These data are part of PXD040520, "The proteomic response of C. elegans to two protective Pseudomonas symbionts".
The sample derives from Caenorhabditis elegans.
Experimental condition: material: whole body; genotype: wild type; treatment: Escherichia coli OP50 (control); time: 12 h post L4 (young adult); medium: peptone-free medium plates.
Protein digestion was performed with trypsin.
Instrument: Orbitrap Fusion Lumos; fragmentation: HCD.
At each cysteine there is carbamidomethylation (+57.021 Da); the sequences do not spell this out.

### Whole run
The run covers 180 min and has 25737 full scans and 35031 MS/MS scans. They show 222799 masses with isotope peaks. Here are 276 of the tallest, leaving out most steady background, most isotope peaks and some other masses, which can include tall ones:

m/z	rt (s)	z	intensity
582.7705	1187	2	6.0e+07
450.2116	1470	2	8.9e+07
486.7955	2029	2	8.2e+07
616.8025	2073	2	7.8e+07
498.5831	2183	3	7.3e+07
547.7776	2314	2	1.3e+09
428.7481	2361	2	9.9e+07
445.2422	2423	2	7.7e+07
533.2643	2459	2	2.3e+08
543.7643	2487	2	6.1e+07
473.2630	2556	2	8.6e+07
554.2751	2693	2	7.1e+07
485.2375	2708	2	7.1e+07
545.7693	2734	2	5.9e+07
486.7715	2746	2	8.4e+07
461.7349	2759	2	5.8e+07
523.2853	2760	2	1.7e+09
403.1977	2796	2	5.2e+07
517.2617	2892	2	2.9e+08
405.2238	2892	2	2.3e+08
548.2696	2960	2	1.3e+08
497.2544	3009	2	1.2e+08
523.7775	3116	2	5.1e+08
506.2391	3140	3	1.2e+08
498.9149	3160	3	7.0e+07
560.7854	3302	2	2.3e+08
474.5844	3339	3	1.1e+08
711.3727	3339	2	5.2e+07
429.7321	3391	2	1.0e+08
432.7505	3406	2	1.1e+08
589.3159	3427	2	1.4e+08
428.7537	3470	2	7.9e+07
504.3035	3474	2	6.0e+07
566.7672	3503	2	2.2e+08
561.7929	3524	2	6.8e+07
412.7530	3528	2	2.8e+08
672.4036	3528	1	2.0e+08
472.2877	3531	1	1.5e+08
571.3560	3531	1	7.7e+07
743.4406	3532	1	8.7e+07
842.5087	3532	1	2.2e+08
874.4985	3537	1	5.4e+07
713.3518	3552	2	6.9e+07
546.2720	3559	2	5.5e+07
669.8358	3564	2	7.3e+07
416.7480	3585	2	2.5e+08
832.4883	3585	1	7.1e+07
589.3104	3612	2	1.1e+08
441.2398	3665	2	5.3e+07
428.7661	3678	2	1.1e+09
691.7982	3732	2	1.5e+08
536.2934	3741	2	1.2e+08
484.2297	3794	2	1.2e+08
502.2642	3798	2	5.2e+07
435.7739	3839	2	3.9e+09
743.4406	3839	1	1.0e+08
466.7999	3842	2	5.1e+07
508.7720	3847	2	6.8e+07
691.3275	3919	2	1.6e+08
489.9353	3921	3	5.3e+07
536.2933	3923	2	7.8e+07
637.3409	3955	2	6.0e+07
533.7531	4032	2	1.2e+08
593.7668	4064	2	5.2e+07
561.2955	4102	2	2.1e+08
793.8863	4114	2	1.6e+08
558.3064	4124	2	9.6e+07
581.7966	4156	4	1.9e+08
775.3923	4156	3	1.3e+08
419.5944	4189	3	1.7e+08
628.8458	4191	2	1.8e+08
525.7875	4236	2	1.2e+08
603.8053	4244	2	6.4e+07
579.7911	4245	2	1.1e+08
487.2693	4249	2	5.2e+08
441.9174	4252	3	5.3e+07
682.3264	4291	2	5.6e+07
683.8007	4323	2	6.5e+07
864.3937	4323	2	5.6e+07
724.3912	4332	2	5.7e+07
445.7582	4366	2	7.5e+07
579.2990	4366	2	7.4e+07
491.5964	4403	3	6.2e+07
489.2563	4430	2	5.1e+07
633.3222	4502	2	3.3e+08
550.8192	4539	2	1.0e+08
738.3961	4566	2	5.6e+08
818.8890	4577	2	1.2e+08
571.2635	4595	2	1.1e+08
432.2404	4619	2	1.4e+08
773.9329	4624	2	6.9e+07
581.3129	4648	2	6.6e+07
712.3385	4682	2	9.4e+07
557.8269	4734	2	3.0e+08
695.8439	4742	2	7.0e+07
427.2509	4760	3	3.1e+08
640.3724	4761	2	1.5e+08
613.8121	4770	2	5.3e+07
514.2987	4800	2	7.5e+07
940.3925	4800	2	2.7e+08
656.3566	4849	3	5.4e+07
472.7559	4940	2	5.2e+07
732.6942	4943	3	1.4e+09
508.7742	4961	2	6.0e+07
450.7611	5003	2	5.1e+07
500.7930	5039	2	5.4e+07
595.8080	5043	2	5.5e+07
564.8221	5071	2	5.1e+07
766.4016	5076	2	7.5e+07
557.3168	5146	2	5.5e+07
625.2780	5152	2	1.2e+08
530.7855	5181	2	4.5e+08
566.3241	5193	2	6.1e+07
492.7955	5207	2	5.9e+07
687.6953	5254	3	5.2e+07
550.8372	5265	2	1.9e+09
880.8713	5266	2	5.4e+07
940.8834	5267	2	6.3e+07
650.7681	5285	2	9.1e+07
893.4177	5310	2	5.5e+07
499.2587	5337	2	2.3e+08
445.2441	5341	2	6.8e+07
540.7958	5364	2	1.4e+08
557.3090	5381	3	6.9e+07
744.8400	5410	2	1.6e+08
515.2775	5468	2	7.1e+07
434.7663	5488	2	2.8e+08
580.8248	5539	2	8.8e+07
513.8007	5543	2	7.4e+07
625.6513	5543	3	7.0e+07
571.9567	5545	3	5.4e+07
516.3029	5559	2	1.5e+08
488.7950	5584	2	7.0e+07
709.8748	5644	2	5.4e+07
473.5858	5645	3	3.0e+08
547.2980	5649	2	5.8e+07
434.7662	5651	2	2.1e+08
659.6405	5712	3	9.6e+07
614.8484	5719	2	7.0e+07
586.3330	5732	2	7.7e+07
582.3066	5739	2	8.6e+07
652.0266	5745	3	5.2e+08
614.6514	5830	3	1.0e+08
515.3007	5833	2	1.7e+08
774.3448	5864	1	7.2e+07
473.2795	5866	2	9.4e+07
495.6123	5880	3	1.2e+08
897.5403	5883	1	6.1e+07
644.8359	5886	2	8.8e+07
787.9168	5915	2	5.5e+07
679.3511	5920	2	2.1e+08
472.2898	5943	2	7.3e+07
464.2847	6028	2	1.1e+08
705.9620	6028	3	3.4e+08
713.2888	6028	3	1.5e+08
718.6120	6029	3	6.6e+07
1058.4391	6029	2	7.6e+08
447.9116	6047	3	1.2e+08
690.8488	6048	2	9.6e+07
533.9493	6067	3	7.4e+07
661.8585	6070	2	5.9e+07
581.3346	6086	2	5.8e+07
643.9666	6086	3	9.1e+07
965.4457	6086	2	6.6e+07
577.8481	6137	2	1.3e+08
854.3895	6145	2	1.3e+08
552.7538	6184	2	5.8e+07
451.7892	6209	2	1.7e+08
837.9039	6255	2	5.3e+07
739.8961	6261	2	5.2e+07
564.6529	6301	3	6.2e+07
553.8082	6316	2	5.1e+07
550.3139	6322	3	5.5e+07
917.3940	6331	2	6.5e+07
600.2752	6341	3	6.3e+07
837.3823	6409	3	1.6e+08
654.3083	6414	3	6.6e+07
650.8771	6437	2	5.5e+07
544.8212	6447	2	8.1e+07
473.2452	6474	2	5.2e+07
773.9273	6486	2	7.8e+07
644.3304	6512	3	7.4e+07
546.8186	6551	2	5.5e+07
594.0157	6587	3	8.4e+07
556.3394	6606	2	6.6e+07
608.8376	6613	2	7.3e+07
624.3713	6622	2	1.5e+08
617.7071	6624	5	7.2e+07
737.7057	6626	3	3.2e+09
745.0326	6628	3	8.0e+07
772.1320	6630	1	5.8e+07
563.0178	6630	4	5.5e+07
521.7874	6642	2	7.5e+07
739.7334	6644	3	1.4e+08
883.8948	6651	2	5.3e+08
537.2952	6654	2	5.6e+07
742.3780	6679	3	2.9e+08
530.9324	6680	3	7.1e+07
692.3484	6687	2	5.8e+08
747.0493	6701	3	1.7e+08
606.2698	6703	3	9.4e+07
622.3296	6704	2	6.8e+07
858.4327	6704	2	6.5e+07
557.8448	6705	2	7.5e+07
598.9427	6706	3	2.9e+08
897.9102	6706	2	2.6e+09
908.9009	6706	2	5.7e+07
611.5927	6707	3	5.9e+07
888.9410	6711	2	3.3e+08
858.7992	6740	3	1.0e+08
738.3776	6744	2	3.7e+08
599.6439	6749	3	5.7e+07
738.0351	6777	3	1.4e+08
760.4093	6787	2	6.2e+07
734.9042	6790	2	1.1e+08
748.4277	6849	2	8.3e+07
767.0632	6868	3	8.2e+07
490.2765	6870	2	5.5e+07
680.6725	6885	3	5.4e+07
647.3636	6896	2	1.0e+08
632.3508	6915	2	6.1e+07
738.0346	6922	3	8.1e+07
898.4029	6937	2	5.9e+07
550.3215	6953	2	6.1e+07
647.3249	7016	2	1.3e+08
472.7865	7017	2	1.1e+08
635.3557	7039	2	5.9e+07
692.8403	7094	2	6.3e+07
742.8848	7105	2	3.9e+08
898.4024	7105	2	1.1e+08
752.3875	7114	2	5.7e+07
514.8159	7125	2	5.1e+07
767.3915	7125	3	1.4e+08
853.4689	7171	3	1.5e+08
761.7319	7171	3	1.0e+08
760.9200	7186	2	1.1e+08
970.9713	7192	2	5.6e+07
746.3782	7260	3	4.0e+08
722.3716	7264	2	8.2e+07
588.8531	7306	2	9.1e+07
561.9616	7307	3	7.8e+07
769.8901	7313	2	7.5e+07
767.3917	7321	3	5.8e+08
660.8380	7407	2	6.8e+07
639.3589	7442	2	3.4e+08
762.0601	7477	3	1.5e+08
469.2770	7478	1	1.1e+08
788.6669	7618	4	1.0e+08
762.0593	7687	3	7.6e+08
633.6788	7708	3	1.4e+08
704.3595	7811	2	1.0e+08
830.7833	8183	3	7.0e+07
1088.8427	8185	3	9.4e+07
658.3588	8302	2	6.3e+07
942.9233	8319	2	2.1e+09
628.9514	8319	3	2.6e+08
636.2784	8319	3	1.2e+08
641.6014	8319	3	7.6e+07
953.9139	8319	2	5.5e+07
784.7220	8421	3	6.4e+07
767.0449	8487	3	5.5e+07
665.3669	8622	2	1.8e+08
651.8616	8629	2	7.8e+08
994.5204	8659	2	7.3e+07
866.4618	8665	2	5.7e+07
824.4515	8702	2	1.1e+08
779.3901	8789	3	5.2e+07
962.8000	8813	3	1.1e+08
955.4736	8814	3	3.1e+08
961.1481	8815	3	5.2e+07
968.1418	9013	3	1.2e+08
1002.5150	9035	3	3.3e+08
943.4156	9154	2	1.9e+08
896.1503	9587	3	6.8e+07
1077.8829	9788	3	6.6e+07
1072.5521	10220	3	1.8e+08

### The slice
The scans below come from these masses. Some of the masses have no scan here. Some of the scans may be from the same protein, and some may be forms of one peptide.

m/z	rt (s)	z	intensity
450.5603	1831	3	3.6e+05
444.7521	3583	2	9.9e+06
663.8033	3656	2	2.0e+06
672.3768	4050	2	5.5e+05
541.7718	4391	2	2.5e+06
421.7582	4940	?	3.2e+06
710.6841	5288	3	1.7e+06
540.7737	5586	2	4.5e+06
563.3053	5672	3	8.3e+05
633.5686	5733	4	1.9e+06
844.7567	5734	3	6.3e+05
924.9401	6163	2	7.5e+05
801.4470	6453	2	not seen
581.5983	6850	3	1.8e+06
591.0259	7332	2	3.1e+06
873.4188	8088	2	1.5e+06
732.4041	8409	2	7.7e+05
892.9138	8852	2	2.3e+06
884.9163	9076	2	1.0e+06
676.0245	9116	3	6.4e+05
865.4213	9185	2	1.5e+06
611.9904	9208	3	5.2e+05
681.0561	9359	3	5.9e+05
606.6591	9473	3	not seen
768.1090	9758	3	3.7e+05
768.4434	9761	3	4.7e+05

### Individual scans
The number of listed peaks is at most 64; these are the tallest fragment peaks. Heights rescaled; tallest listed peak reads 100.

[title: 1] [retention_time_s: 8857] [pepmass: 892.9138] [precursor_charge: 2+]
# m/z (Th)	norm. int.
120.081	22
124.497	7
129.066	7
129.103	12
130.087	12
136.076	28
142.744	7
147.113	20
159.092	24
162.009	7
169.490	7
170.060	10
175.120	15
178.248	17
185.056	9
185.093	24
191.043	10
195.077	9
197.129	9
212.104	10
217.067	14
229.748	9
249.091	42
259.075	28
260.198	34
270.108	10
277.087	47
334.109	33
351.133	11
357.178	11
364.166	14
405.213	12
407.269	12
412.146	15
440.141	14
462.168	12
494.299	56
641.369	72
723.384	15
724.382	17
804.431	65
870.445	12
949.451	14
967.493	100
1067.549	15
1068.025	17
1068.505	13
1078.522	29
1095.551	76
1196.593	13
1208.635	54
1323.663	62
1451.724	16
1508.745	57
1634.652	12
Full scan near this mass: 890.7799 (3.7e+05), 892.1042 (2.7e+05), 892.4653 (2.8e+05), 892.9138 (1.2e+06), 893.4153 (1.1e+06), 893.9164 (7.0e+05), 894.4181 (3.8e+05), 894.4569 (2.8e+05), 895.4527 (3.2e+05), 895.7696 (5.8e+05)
Identified fragments: 147.113 (y1 +K), 260.198 (y2 +L), 407.269 (y3 +F), 494.299 (y4 +S), 641.369 (y5 +F), 804.431 (y6 +Y), 967.493 (y7 +Y), 1095.551 (y8 +Q), 1208.635 (y9 +L), 1323.663 (y10 +D), 1451.724 (y11 +Q), 1508.745 (y12 +G), 277.087 (b2 +M(ox)E), 334.109 (b3 +G), 462.168 (b4 +Q), 129.103 (y1-H2O), 130.087 (y1-NH3), 1078.522 (y8-NH3), 259.075 (b2-H2O), 270.108 (b3-CH4SO), 249.091 (a2), 357.178 (internal QDL), 405.213 (internal LQY), 120.081 (imm. F), 136.076 (imm. Y)
First choice: M(ox)EGQDLQYYFSFLK (prob. 99%)

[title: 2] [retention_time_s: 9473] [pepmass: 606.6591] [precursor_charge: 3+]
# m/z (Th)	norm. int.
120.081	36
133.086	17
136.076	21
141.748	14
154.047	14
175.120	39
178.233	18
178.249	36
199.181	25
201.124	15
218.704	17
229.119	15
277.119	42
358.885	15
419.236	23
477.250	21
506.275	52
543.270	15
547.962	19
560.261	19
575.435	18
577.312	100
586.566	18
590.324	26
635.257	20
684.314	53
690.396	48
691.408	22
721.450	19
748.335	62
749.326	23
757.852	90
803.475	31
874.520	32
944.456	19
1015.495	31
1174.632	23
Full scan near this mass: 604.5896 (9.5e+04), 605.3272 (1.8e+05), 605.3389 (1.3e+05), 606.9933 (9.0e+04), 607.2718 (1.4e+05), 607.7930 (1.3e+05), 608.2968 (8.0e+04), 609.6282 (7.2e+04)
Identified fragments: 175.120 (y1 +R), 419.236 (y3 +FP), 506.275 (y4 +S), 577.312 (y5 +A), 690.396 (y6 +I), 803.475 (y7 +L), 874.520 (y8 +A), 635.257 (b6), 748.335 (b7 +L), 944.456 (b9 +PV), 1015.495 (b10 +A), 120.081 (imm. F), 136.076 (imm. Y)
First choice: MGPEGYLPVALIASFPR (prob. 99%)

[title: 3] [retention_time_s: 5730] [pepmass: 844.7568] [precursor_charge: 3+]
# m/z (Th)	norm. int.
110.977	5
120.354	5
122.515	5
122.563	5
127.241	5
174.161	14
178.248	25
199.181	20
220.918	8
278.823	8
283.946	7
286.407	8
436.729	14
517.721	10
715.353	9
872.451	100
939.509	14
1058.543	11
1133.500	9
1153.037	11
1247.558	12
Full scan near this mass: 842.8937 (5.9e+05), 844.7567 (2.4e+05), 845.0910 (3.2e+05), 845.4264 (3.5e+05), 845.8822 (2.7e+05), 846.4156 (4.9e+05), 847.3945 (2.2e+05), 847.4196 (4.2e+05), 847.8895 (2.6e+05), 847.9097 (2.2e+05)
Identified fragments: 872.451 (y7), 436.729 (y7++), 1058.543 (y9 +SV), 715.353 (y12++ +QEN), 939.509 (b8), 199.181 (a2)
First choice: LIGWRPTDYQENSVPEEVKDR as its M+1 isotope (prob. 90%)

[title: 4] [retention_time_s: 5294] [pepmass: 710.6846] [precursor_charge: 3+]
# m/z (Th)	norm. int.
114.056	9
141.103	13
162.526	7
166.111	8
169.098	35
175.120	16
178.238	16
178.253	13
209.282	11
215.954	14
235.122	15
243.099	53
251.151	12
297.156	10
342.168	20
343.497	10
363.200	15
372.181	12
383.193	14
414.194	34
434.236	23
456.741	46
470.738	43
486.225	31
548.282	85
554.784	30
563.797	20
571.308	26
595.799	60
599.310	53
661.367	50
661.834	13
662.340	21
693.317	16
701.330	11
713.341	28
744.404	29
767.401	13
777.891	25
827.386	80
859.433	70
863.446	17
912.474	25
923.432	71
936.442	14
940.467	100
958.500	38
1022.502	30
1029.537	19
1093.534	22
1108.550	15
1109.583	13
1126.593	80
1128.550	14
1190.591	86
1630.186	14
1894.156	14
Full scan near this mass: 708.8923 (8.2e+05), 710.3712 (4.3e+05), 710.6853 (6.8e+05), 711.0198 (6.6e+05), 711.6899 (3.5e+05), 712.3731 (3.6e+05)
Identified fragments: 175.120 (y1 +R), 363.200 (y3 +TS), 434.236 (y4 +A), 548.282 (y5 +N), 661.367 (y6 +L), 923.432 (y8 +DM(ox)), 1022.502 (y9 +V), 1093.534 (y10 +A), 1190.591 (y11 +P), 595.799 (y11++), 777.891 (y14++ +HNI), 114.056 (b1 +(ac)-A), 243.099 (b2 +E), 342.168 (b3 +V), 713.341 (b6 +PHH), 827.386 (b7 +N), 414.194 (b7++), 940.467 (b8 +I), 470.738 (b8++), 554.784 (b10++ +PA), 661.834 (b12++ +VD), 744.404 (y7-CH4SO), 859.433 (y8-CH4SO), 958.500 (y9-CH4SO), 1029.537 (y10-CH4SO), 1126.593 (y11-CH4SO), 563.797 (y11-CH4SO++), 912.474 (a8), 141.103 (internal PA-CO), 169.098 (internal PA), 235.122 (internal PH), 372.181 (internal PHH), 383.193 (internal PAVD), 486.225 (internal PHHN), 599.310 (internal PHHNI), 662.340 (b12++ isotope)
First choice: (ac)-AEVPHHNIPAVDM(ox)LNATSR (prob. 99%)

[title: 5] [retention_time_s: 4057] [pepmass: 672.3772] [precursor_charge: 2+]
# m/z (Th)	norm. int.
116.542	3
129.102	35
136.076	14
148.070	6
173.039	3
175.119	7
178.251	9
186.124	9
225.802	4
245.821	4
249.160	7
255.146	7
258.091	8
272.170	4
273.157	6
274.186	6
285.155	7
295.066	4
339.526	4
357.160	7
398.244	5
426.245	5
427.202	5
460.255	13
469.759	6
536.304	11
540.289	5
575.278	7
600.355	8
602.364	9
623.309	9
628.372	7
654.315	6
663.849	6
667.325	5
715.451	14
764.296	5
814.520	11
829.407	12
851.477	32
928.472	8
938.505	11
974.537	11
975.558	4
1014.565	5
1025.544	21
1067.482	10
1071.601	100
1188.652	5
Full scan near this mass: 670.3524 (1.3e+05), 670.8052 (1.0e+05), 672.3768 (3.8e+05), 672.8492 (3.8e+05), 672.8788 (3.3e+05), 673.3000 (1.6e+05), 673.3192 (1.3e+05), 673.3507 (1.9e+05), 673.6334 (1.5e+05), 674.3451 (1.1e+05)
Identified fragments: 175.119 (y1 +R), 602.364 (y5), 715.451 (y6 +I), 814.520 (y7 +V), 974.537 (y8 +C), 1071.601 (y9 +P), 536.304 (y9++), 600.355 (y10++ +K), 273.157 (b3 +SGK), 255.146 (b3-H2O), 357.160 (internal PCV)
First choice: SGKPCVIISLNR (prob. 99%)
Further peaks fit a co-eluting peptide: VGYSSPLTLHDR (2+, m/z 672.85): 540.289 (y4), 851.477 (y7), 938.505 (y8), 1025.544 (y9)

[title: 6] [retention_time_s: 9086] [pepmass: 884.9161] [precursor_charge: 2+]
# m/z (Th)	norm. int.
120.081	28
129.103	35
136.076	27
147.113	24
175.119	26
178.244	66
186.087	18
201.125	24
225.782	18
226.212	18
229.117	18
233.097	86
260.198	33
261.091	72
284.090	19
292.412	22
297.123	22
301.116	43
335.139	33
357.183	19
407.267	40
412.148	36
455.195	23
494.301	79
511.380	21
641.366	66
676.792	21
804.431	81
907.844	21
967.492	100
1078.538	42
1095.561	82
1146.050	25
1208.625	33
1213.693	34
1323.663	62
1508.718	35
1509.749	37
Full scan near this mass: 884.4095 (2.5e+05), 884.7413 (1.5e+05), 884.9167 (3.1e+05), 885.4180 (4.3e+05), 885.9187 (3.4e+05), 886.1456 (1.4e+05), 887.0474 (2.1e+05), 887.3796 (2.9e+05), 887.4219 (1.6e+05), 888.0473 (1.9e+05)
Compared with scan 1, this peptide measures about 16.00 Da lighter. The peaks in common include scan 1's y3, y4, y5, y6, y7, y8, y9 and y10. Moved by the same mass: scan 1's b2 to 261.091.
Identified fragments: 147.113 (y1 +K), 260.198 (y2 +L), 407.267 (y3 +F), 494.301 (y4 +S), 641.366 (y5 +F), 804.431 (y6 +Y), 967.492 (y7 +Y), 1095.561 (y8 +Q), 1208.625 (y9 +L), 1323.663 (y10 +D), 261.091 (b2 +ME), 129.103 (y1-H2O), 1078.538 (y8-NH3), 233.097 (a2), 186.087 (internal GQ), 201.125 (internal DL-CO), 229.117 (internal DL), 301.116 (internal GQD), 455.195 (internal QYY), 120.081 (imm. F), 136.076 (imm. Y)
First choice: MEGQDLQYYFSFLK (prob. 99%)

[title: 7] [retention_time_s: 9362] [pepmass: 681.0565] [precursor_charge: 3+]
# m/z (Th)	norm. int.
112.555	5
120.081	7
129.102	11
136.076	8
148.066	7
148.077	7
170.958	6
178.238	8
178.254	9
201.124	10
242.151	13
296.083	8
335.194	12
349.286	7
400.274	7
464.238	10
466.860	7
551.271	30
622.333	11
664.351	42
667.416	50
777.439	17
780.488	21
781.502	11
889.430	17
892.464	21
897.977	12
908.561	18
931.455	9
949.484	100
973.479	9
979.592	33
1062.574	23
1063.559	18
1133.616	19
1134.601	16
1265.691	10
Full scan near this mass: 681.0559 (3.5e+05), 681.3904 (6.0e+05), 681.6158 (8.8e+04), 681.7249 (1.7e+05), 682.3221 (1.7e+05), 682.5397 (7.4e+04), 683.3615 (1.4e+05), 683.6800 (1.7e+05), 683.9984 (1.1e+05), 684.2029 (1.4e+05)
Identified fragments: 335.194 (y3 +STK), 464.238 (y4 +E), 551.271 (y5 +S), 664.351 (y6 +L), 777.439 (y7 +I), 892.464 (y8 +D), 949.484 (y9 +G), 1062.574 (y10 +L), 1133.616 (y11 +A), 667.416 (b7), 908.561 (b9 +IQ), 979.592 (b10 +A), 129.102 (y1-H2O), 622.333 (y12-H2O++), 201.124 (internal SL), 242.151 (internal IQ)
First choice: KAPSLGLIQALGDILSESTK (prob. 99%)

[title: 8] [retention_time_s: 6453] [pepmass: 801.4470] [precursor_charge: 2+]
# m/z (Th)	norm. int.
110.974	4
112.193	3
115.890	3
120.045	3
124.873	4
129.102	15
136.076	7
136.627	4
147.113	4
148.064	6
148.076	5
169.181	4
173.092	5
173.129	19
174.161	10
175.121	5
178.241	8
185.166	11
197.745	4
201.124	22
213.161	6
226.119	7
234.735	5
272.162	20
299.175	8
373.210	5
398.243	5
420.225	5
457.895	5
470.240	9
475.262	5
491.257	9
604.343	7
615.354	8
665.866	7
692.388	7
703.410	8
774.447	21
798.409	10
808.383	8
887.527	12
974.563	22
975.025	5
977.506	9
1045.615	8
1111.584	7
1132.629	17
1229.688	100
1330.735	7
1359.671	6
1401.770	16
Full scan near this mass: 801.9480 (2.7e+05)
Identified fragments: 175.121 (y1 +R), 420.225 (y4 +GTS), 491.257 (y5 +A), 604.343 (y6 +I), 703.410 (y7 +V), 774.447 (y8 +A), 887.527 (y9 +I), 974.563 (y10 +S), 1045.615 (y11 +A), 1132.629 (y12 +S), 1229.688 (y13 +P), 615.354 (y13++), 1330.735 (y14 +T), 665.866 (y14++), 1401.770 (y15 +A), 201.124 (b2 +SI), 272.162 (b3 +A), 373.210 (b4 +T), 692.388 (y15-H2O++), 173.129 (a2), 173.092 (internal AT), 185.166 (internal VI-CO), 213.161 (internal VI)
First choice: SIATPSASIAVIAGTSR (prob. 99%)

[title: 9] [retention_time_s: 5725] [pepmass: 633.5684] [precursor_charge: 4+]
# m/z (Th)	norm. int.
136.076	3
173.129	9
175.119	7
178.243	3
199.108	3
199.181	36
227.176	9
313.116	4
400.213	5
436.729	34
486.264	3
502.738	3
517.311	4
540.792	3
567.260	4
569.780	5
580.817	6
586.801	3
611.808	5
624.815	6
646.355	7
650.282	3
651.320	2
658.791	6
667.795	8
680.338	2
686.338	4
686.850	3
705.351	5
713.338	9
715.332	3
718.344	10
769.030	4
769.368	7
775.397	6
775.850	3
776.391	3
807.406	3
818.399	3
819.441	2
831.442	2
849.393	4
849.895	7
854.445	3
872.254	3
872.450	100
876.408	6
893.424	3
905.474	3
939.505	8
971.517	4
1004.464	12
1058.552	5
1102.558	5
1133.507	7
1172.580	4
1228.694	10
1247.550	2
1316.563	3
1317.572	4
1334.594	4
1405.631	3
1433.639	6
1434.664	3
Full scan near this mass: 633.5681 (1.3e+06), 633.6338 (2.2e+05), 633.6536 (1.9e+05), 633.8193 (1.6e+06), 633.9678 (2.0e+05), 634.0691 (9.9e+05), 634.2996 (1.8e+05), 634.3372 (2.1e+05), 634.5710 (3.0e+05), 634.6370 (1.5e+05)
Identified fragments: 175.119 (y1 +R), 517.311 (y4 +VKD), 646.355 (y5 +E), 775.397 (y6 +E), 872.450 (y7 +P), 436.729 (y7++), 971.517 (y8 +V), 486.264 (y8++), 1058.552 (y9 +S), 1172.580 (y10 +N), 586.801 (y10++), 651.320 (y11++ +E), 769.030 (y19+++), 227.176 (b2 +LI), 939.505 (b8), 1102.558 (b9 +Y), 680.338 (b11++ +QE), 854.445 (y7-H2O), 199.181 (a2), 199.108 (internal PT), 136.076 (imm. Y), 769.368 (y19+++ isotope)
First choice: LIGWRPTDYQENSVPEEVKDR (prob. 99%)

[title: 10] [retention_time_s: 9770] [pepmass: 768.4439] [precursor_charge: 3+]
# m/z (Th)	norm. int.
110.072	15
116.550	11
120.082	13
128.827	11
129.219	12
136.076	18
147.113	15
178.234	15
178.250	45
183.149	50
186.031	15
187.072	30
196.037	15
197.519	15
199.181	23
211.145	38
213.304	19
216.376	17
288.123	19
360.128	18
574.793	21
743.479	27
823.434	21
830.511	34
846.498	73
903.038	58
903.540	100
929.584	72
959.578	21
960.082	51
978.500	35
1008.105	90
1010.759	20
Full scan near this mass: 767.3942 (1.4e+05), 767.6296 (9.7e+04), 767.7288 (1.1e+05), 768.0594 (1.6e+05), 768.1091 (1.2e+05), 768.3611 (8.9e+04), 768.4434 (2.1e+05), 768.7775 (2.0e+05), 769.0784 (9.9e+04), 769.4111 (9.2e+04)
Identified fragments: 743.479 (y7), 830.511 (y8 +S), 929.584 (y9 +V), 846.498 (y16++), 903.038 (y17++ +L), 959.578 (y18++ +L), 1008.105 (y19++ +P), 187.072 (b2 +DA), 288.123 (b3 +T), 183.149 (internal PL-CO), 211.145 (internal PL), 110.072 (imm. H), 903.540 (y17++ isotope), 960.082 (y18++ isotope)
First choice: DATPLLGLIQDHVVSGVLLSVR as its M+1 isotope (prob. 90%)

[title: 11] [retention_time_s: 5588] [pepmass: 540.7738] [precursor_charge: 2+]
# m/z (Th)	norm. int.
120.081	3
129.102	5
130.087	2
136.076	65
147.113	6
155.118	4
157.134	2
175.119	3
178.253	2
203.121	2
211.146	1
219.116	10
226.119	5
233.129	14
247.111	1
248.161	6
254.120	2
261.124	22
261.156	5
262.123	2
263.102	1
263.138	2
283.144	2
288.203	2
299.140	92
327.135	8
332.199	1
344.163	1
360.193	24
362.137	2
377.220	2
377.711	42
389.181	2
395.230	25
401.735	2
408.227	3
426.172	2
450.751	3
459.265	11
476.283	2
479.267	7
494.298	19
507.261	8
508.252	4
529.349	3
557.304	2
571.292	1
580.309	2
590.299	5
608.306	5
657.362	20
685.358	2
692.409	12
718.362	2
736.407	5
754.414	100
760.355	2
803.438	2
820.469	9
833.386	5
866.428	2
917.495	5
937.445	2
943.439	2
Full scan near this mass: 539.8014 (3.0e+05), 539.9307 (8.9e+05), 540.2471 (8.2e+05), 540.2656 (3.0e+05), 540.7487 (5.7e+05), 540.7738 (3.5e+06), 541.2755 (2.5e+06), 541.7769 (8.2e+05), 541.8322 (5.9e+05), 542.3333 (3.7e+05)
Identified fragments: 147.113 (y1 +K), 248.161 (y2 +T), 395.230 (y3 +F), 494.298 (y4 +V), 657.362 (y5 +Y), 754.414 (y6 +P), 377.711 (y6++), 327.135 (b2 +YY), 833.386 (b6), 129.102 (y1-H2O), 130.087 (y1-NH3), 377.220 (y3-H2O), 476.283 (y4-H2O), 736.407 (y6-H2O), 299.140 (a2), 233.129 (internal YP-CO), 261.124 (internal YP), 263.138 (internal YV), 360.193 (internal PYV), 507.261 (internal PYVF), 608.306 (internal PYVFT), 120.081 (imm. F), 136.076 (imm. Y)
First choice: YYPYVFTK (prob. 99%)

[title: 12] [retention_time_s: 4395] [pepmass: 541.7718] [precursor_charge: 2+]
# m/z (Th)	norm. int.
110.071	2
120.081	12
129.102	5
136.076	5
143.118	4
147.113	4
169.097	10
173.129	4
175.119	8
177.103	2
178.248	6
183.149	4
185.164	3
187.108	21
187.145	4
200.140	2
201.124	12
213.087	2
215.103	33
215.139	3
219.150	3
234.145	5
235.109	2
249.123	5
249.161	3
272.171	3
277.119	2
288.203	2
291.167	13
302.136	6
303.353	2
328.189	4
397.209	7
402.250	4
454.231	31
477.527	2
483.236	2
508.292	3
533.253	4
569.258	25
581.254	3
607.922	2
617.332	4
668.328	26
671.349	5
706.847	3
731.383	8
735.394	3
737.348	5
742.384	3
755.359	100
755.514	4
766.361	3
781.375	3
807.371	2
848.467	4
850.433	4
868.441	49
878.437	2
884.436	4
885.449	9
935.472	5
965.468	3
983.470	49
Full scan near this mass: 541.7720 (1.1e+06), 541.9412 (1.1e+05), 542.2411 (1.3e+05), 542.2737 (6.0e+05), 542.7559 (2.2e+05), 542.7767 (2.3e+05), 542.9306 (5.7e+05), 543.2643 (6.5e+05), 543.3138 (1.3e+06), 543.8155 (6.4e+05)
Identified fragments: 147.113 (y1 +K), 234.145 (y2 +S), 291.167 (y3 +G), 454.231 (y4 +Y), 569.258 (y5 +D), 668.328 (y6 +V), 755.359 (y7 +S), 868.441 (y8 +I), 983.470 (y9 +D), 215.103 (b2 +VD), 328.189 (b3 +I), 129.102 (y1-H2O), 737.348 (y7-H2O), 850.433 (y8-H2O), 965.468 (y9-H2O), 483.236 (y9-H2O++), 397.209 (b4-H2O), 187.108 (a2), 173.129 (internal IS-CO), 201.124 (internal IS), 302.136 (internal SVD), 136.076 (imm. Y)
First choice: VDISVDYGSK (prob. 99%)

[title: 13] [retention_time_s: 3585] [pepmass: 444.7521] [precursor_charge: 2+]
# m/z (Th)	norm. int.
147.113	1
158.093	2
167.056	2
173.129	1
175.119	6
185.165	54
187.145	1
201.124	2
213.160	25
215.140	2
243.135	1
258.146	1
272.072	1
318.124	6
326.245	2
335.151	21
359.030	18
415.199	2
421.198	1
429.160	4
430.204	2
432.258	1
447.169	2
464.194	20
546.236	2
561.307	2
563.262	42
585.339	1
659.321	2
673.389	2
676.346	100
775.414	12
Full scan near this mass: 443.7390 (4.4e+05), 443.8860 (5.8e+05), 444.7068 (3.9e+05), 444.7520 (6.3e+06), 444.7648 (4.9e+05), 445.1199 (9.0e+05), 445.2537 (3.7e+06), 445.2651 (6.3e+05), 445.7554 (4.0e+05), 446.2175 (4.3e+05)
Identified fragments: 175.119 (y1 +R), 335.151 (y2 +C), 464.194 (y3 +E), 563.262 (y4 +V), 676.346 (y5 +I), 775.414 (y6 +V), 213.160 (b2 +LV), 326.245 (b3 +I), 158.093 (y1-NH3), 318.124 (y2-NH3), 447.169 (y3-NH3), 546.236 (y4-NH3), 659.321 (y5-NH3), 185.165 (a2)
First choice: LVIVECR (prob. 99%)

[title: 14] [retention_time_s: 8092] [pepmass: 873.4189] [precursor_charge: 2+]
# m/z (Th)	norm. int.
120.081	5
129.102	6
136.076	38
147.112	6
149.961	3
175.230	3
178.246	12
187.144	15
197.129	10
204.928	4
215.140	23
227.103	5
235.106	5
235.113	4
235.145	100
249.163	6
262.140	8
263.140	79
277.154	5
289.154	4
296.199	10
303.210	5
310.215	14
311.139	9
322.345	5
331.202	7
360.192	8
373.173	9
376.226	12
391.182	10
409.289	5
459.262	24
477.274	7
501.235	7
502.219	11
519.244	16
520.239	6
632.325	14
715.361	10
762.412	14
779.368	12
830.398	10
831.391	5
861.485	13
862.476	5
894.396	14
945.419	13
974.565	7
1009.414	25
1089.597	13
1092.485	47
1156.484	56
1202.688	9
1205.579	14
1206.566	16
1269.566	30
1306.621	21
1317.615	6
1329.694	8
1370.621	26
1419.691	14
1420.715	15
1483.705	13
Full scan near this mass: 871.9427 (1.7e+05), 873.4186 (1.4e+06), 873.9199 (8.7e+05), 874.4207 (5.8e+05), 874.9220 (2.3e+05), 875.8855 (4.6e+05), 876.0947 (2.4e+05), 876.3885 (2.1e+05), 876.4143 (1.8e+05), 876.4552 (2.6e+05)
Identified fragments: 147.112 (y1 +K), 262.140 (y2 +D), 391.182 (y3 +E), 519.244 (y4 +Q), 632.325 (y5 +L), 779.368 (y6 +M(ox)), 894.396 (y7 +D), 1009.414 (y8 +D), 1156.484 (y9 +F), 1269.566 (y10 +L), 1370.621 (y11 +T), 1483.705 (y12 +L), 263.140 (b2 +YV), 376.226 (b3 +L), 477.274 (b4 +T), 129.102 (y1-H2O), 373.173 (y3-H2O), 501.235 (y4-H2O), 502.219 (y4-NH3), 715.361 (y6-CH4SO), 830.398 (y7-CH4SO), 945.419 (y8-CH4SO), 1092.485 (y9-CH4SO), 1205.579 (y10-CH4SO), 1306.621 (y11-CH4SO), 459.262 (b4-H2O), 235.145 (a2), 187.144 (internal LT-CO), 197.129 (internal LT-H2O), 215.140 (internal LT), 120.081 (imm. F), 136.076 (imm. Y)
First choice: YVLTLFDDM(ox)LQEDK (prob. 99%)

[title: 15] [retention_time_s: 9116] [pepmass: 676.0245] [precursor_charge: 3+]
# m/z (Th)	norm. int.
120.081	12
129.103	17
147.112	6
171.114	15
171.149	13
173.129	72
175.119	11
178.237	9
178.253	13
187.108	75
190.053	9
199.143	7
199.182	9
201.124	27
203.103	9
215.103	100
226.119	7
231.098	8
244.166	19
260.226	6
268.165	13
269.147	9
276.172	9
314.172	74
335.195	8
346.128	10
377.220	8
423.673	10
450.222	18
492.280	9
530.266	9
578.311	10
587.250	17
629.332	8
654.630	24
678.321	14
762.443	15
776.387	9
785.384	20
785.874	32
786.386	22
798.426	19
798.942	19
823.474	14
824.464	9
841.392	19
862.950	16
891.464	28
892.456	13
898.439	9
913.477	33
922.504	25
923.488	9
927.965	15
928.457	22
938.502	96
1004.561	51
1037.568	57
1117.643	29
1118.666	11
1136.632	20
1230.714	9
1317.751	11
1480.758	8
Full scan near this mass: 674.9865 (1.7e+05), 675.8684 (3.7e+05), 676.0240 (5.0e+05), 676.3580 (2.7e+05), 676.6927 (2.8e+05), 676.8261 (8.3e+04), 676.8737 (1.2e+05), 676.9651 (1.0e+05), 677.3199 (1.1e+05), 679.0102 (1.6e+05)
Identified fragments: 147.112 (y1 +K), 335.195 (y3 +ST), 450.222 (y4 +D), 578.311 (y5 +K), 762.443 (y7 +AL), 891.464 (y8 +E), 1004.561 (y9 +L), 1117.643 (y10 +I), 1230.714 (y11 +L), 1317.751 (y12 +S), 798.426 (y14++ +DY), 862.950 (y15++ +E), 913.477 (y16++ +T), 201.124 (b2 +SL), 129.103 (y1-H2O), 173.129 (a2), 314.172 (internal LEA)
First choice: SLTEDYSLILEALKDSTK (prob. 99%)

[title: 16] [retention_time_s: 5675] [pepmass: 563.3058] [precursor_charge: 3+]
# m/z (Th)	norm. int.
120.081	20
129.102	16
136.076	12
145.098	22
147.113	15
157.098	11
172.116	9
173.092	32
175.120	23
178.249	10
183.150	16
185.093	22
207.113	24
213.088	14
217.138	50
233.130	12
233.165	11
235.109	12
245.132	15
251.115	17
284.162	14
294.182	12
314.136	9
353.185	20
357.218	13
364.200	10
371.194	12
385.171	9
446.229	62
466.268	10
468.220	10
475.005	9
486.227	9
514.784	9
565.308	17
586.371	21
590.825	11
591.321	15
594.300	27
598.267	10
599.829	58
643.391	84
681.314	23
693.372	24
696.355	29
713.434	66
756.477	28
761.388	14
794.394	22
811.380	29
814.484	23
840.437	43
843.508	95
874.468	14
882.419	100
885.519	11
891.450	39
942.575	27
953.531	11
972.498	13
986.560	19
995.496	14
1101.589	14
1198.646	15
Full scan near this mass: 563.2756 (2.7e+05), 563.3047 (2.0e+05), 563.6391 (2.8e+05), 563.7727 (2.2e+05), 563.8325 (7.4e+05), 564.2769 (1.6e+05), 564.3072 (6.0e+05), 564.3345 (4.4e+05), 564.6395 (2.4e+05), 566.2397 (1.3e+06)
Identified fragments: 175.120 (y1 +R), 713.434 (y6), 357.218 (y6++), 814.484 (y7 +T), 885.519 (y8 +A), 986.560 (y9 +T), 1101.589 (y10 +D), 1198.646 (y11 +P), 599.829 (y11++), 173.092 (b2 +TA), 590.825 (y11-H2O++), 591.321 (y11-NH3++), 145.098 (a2), 314.136 (internal PDT), 371.194 (internal TATP), 385.171 (internal PDTA), 120.081 (imm. F)
First choice: TAFGLPDTATPAEIKR (prob. 99%)

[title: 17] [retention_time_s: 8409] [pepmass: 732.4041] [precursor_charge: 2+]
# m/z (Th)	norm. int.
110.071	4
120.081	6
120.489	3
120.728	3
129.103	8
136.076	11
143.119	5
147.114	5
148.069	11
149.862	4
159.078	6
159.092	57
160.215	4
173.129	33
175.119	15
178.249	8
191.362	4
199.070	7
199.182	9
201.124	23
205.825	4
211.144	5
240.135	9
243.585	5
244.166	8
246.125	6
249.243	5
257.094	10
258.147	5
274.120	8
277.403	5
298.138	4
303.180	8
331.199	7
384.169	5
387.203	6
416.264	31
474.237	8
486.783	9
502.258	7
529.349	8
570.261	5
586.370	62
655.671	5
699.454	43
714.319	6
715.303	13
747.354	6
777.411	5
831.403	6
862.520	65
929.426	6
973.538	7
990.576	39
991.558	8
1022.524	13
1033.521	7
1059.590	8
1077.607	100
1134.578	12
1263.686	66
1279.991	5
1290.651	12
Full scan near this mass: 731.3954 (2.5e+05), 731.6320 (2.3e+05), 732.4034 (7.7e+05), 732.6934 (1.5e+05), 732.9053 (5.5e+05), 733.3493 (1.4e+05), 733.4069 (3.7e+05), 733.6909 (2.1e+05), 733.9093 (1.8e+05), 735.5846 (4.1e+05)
Identified fragments: 175.119 (y1 +R), 303.180 (y2 +Q), 416.264 (y3 +L), 529.349 (y4 +I), 586.370 (y5 +G), 699.454 (y6 +L), 862.520 (y7 +Y), 990.576 (y8 +Q), 1077.607 (y9 +S), 1263.686 (y10 +W), 201.124 (b2 +TV), 387.203 (b3 +W), 474.237 (b4 +S), 1059.590 (y9-H2O), 747.354 (b6-H2O), 173.129 (a2), 246.125 (internal WS-CO), 274.120 (internal WS), 136.076 (imm. Y), 159.092 (imm. W)
First choice: TVWSQYLGILQR (prob. 99%)

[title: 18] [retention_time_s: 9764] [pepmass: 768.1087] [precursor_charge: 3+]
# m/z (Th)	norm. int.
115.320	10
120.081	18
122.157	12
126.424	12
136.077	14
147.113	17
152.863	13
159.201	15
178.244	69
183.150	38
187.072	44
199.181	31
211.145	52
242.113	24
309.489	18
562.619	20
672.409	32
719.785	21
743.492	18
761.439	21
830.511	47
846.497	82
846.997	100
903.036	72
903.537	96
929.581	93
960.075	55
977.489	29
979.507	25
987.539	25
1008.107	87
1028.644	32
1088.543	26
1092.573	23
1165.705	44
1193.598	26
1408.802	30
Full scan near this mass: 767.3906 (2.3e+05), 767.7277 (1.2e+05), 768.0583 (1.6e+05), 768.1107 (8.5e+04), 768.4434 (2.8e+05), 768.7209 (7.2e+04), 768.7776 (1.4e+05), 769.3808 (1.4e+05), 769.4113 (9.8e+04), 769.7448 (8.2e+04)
Identified fragments: 830.511 (y8), 929.581 (y9 +V), 1028.644 (y10 +V), 1165.705 (y11 +H), 1408.802 (y13 +QD), 761.439 (y14++ +I), 846.497 (y16++ +GL), 903.036 (y17++ +L), 1008.107 (y19++ +PL), 672.409 (y19+++), 187.072 (b2 +DA), 183.150 (internal PL-CO), 211.145 (internal PL), 846.997 (y16++ isotope), 903.537 (y17++ isotope)
First choice: DATPLLGLIQDHVVSGVLLSVR (prob. 99%)

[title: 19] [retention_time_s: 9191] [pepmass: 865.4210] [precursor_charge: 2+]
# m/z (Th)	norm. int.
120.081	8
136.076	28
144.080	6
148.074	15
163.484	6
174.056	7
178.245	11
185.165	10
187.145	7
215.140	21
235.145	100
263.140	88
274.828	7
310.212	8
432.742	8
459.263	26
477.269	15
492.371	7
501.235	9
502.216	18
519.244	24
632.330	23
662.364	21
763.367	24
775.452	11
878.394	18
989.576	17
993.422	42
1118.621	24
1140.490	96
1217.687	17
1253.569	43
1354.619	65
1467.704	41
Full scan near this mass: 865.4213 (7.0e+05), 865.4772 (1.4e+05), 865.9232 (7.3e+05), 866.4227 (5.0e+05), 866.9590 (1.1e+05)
Against scan 14, the neutral mass is about 16.00 Da lighter. Recurring here: that scan's b2, b4, y4 and y5. Moved by the same mass: scan 14's y6 to 763.367, y7 to 878.394, y8 to 993.422, y9 to 1140.490, y10 to 1253.569.
Identified fragments: 519.244 (y4), 632.330 (y5 +L), 763.367 (y6 +M), 878.394 (y7 +D), 993.422 (y8 +D), 1140.490 (y9 +F), 1253.569 (y10 +L), 1354.619 (y11 +T), 1467.704 (y12 +L), 263.140 (b2 +YV), 477.269 (b4 +LT), 501.235 (y4-H2O), 502.216 (y4-NH3), 459.263 (b4-H2O), 235.145 (a2), 187.145 (internal LT-CO), 215.140 (internal LT), 120.081 (imm. F), 136.076 (imm. Y)
First choice: YVLTLFDDMLQEDK (prob. 99%)

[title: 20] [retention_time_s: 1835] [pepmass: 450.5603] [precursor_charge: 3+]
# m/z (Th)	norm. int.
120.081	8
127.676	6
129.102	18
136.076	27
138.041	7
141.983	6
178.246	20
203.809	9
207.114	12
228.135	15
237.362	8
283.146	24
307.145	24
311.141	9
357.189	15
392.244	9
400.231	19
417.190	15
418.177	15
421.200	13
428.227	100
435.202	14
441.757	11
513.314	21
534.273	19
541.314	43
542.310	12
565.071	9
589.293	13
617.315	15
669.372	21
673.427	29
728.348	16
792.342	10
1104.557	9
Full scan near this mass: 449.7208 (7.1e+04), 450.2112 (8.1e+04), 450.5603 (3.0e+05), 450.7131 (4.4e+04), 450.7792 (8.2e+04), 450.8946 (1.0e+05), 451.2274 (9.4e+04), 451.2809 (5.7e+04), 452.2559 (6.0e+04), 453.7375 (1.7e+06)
Identified fragments: 307.145 (y2 +CK), 435.202 (y3 +Q), 534.273 (y4 +V), 357.189 (b3 +REA), 428.227 (b4 +A), 541.314 (b5 +L), 669.372 (b6 +Q), 129.102 (y1-H2O), 417.190 (y3-H2O), 418.177 (y3-NH3), 617.315 (y5-CH4SO), 792.342 (y6-NH3), 400.231 (a4), 513.314 (a5), 228.135 (internal VQ)
First choice: REAALQM(ox)VQCK (prob. 99%)

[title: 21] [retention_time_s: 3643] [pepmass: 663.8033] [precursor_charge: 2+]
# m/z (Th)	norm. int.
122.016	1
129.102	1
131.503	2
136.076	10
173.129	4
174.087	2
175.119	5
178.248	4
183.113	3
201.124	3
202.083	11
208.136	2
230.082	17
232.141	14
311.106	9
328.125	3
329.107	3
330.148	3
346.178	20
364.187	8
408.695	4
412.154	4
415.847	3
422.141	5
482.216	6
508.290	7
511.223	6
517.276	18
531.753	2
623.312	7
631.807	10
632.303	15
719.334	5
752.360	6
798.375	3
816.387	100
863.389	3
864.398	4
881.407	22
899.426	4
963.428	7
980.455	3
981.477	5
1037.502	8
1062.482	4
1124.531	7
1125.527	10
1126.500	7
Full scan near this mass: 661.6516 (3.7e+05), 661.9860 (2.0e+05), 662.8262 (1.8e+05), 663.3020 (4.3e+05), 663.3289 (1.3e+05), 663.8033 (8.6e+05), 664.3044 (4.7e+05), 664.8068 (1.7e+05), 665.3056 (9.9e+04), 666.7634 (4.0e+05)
Identified fragments: 175.119 (y1 +R), 232.141 (y2 +G), 517.276 (y5 +GID), 632.303 (y6 +N(deam)), 719.334 (y7 +S), 816.387 (y8 +P), 408.695 (y8++), 963.428 (y9 +M(ox)), 482.216 (y9++), 1126.500 (y10 +Y), 201.124 (b2 +VT), 364.187 (b3 +Y), 511.223 (b4 +M(ox)), 980.455 (b9), 798.375 (y8-H2O), 899.426 (y9-CH4SO), 1062.482 (y10-CH4SO), 183.113 (b2-H2O), 346.178 (b3-H2O), 173.129 (a2), 631.807 (prec-CH4SO++), 311.106 (internal YM(ox)), 412.154 (internal TYM(ox)), 136.076 (imm. Y)
First choice: VTYM(ox)PSN(deam)GIDGR (prob. 99%)

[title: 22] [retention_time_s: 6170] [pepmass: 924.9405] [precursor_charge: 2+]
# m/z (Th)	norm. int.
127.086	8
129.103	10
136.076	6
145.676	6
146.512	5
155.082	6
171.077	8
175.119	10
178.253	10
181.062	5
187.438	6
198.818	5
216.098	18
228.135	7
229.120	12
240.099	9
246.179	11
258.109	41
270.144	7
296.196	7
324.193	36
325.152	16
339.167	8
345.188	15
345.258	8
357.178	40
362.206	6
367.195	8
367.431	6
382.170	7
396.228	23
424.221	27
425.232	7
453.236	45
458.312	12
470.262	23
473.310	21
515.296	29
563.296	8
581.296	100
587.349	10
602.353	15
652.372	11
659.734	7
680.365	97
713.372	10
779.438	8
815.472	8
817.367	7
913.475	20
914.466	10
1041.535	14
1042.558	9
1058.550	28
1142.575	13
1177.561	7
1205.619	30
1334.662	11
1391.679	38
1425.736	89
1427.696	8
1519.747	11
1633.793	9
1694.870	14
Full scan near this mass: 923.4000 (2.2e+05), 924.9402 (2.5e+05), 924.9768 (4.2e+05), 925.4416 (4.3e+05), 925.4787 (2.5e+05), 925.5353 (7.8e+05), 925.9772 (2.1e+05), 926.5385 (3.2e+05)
Identified fragments: 175.119 (y1 +R), 458.312 (y4 +IGL), 587.349 (y5 +E), 815.472 (y7 +EV), 1058.550 (y9 +NE), 1205.619 (y10 +F), 1334.662 (y11 +E), 1391.679 (y12 +G), 1519.747 (y13 +Q), 1633.793 (y14 +N), 216.098 (b2 +SQ), 1041.535 (y9-NH3)
First choice: SQNQGEFNEEVEIGLR (prob. 99%)

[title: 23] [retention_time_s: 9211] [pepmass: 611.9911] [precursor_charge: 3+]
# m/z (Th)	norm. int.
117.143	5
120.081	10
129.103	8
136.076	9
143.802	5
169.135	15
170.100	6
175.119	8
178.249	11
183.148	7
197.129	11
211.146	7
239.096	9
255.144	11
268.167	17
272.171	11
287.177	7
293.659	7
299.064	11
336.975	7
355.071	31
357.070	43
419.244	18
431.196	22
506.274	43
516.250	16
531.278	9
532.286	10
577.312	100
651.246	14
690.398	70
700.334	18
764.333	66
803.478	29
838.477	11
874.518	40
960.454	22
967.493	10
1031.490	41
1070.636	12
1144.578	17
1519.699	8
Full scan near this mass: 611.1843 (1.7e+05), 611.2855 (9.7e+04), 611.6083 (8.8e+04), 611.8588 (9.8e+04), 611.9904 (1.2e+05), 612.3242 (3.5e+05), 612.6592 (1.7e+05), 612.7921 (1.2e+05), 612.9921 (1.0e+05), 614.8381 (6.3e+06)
Relative to scan 2, this peptide measures about 16.00 Da heavier. The peaks in common include scan 2's y1, y3, y4, y5, y6, y7 and y8. Moved by the same mass: scan 2's b6 to 651.246, b7 to 764.333, b9 to 960.454, b10 to 1031.490.
Identified fragments: 175.119 (y1 +R), 272.171 (y2 +P), 419.244 (y3 +F), 506.274 (y4 +S), 577.312 (y5 +A), 690.398 (y6 +I), 803.478 (y7 +L), 874.518 (y8 +A), 1070.636 (y10 +PV), 651.246 (b6), 764.333 (b7 +L), 960.454 (b9 +PV), 1031.490 (b10 +A), 1144.578 (b11 +L), 255.144 (y2-NH3), 700.334 (b7-CH4SO), 967.493 (b10-CH4SO), 169.135 (internal PV-CO), 197.129 (internal PV), 211.146 (internal LP), 268.167 (internal PVA), 120.081 (imm. F), 136.076 (imm. Y)
First choice: M(ox)GPEGYLPVALIASFPR (prob. 99%)

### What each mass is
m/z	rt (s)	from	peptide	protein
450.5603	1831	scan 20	REAALQM(ox)VQCK	vha-15
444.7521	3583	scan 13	LVIVECR	nkb-1 (or a close relative)
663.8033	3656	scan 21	VTYM(ox)PSN(deam)GIDGR	nkb-1
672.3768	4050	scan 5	SGKPCVIISLNR	nkb-1
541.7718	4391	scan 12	VDISVDYGSK	larp-1
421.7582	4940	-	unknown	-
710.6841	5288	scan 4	(ac)-AEVPHHNIPAVDM(ox)LNATSR	vha-15
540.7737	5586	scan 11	YYPYVFTK	nkb-1
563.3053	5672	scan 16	TAFGLPDTATPAEIKR	rpoa-1
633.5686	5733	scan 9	LIGWRPTDYQENSVPEEVKDR	nkb-1
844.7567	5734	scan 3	LIGWRPTDYQENSVPEEVKDR as its M+1 isotope	nkb-1
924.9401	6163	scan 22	SQNQGEFNEEVEIGLR	larp-1
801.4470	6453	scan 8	SIATPSASIAVIAGTSR	rpoa-1
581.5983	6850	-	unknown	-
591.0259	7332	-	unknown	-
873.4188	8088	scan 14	YVLTLFDDM(ox)LQEDK	vha-15
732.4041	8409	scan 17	TVWSQYLGILQR	vha-15
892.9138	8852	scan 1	M(ox)EGQDLQYYFSFLK	vha-15
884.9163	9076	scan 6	MEGQDLQYYFSFLK	vha-15
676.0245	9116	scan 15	SLTEDYSLILEALKDSTK	larp-1
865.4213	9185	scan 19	YVLTLFDDMLQEDK	vha-15
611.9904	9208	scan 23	M(ox)GPEGYLPVALIASFPR	larp-1
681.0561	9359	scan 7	KAPSLGLIQALGDILSESTK	vha-15
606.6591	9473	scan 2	MGPEGYLPVALIASFPR	larp-1
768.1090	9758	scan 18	DATPLLGLIQDHVVSGVLLSVR	rpoa-1
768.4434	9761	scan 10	DATPLLGLIQDHVVSGVLLSVR as its M+1 isotope	rpoa-1

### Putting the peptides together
- Scans 1, 4, 6, 7, 14, 17, 19 and 20: 6 peptides of Probable V-type proton ATPase subunit H 2 (vha-15, Q22494). These scans cover residues 2-20, 96-109, 125-136, 160-173, 246-265 and 290-300 of its 470 residues.
- Scans 2, 12, 15, 22 and 23: 4 peptides of La-related protein 1 (larp-1, D5MCN2). These scans cover residues 265-274, 606-622, 625-642 and 823-838 of its 1150 residues.
- Scans 3, 5, 9, 11, 13 and 21: 5 peptides of Sodium/potassium-transporting ATPase subunit beta-1 (nkb-1, Q93235). These scans cover residues 186-218, 242-261 and 280-286 of its 320 residues. 1 of the peptides could also come from a close relative.
- Scans 8, 10, 16 and 18: 3 peptides of DNA-directed RNA polymerase subunit (rpoa-1, G5ED21). These scans cover residues 662-683, 863-878 and 1282-1298 of its 1737 residues.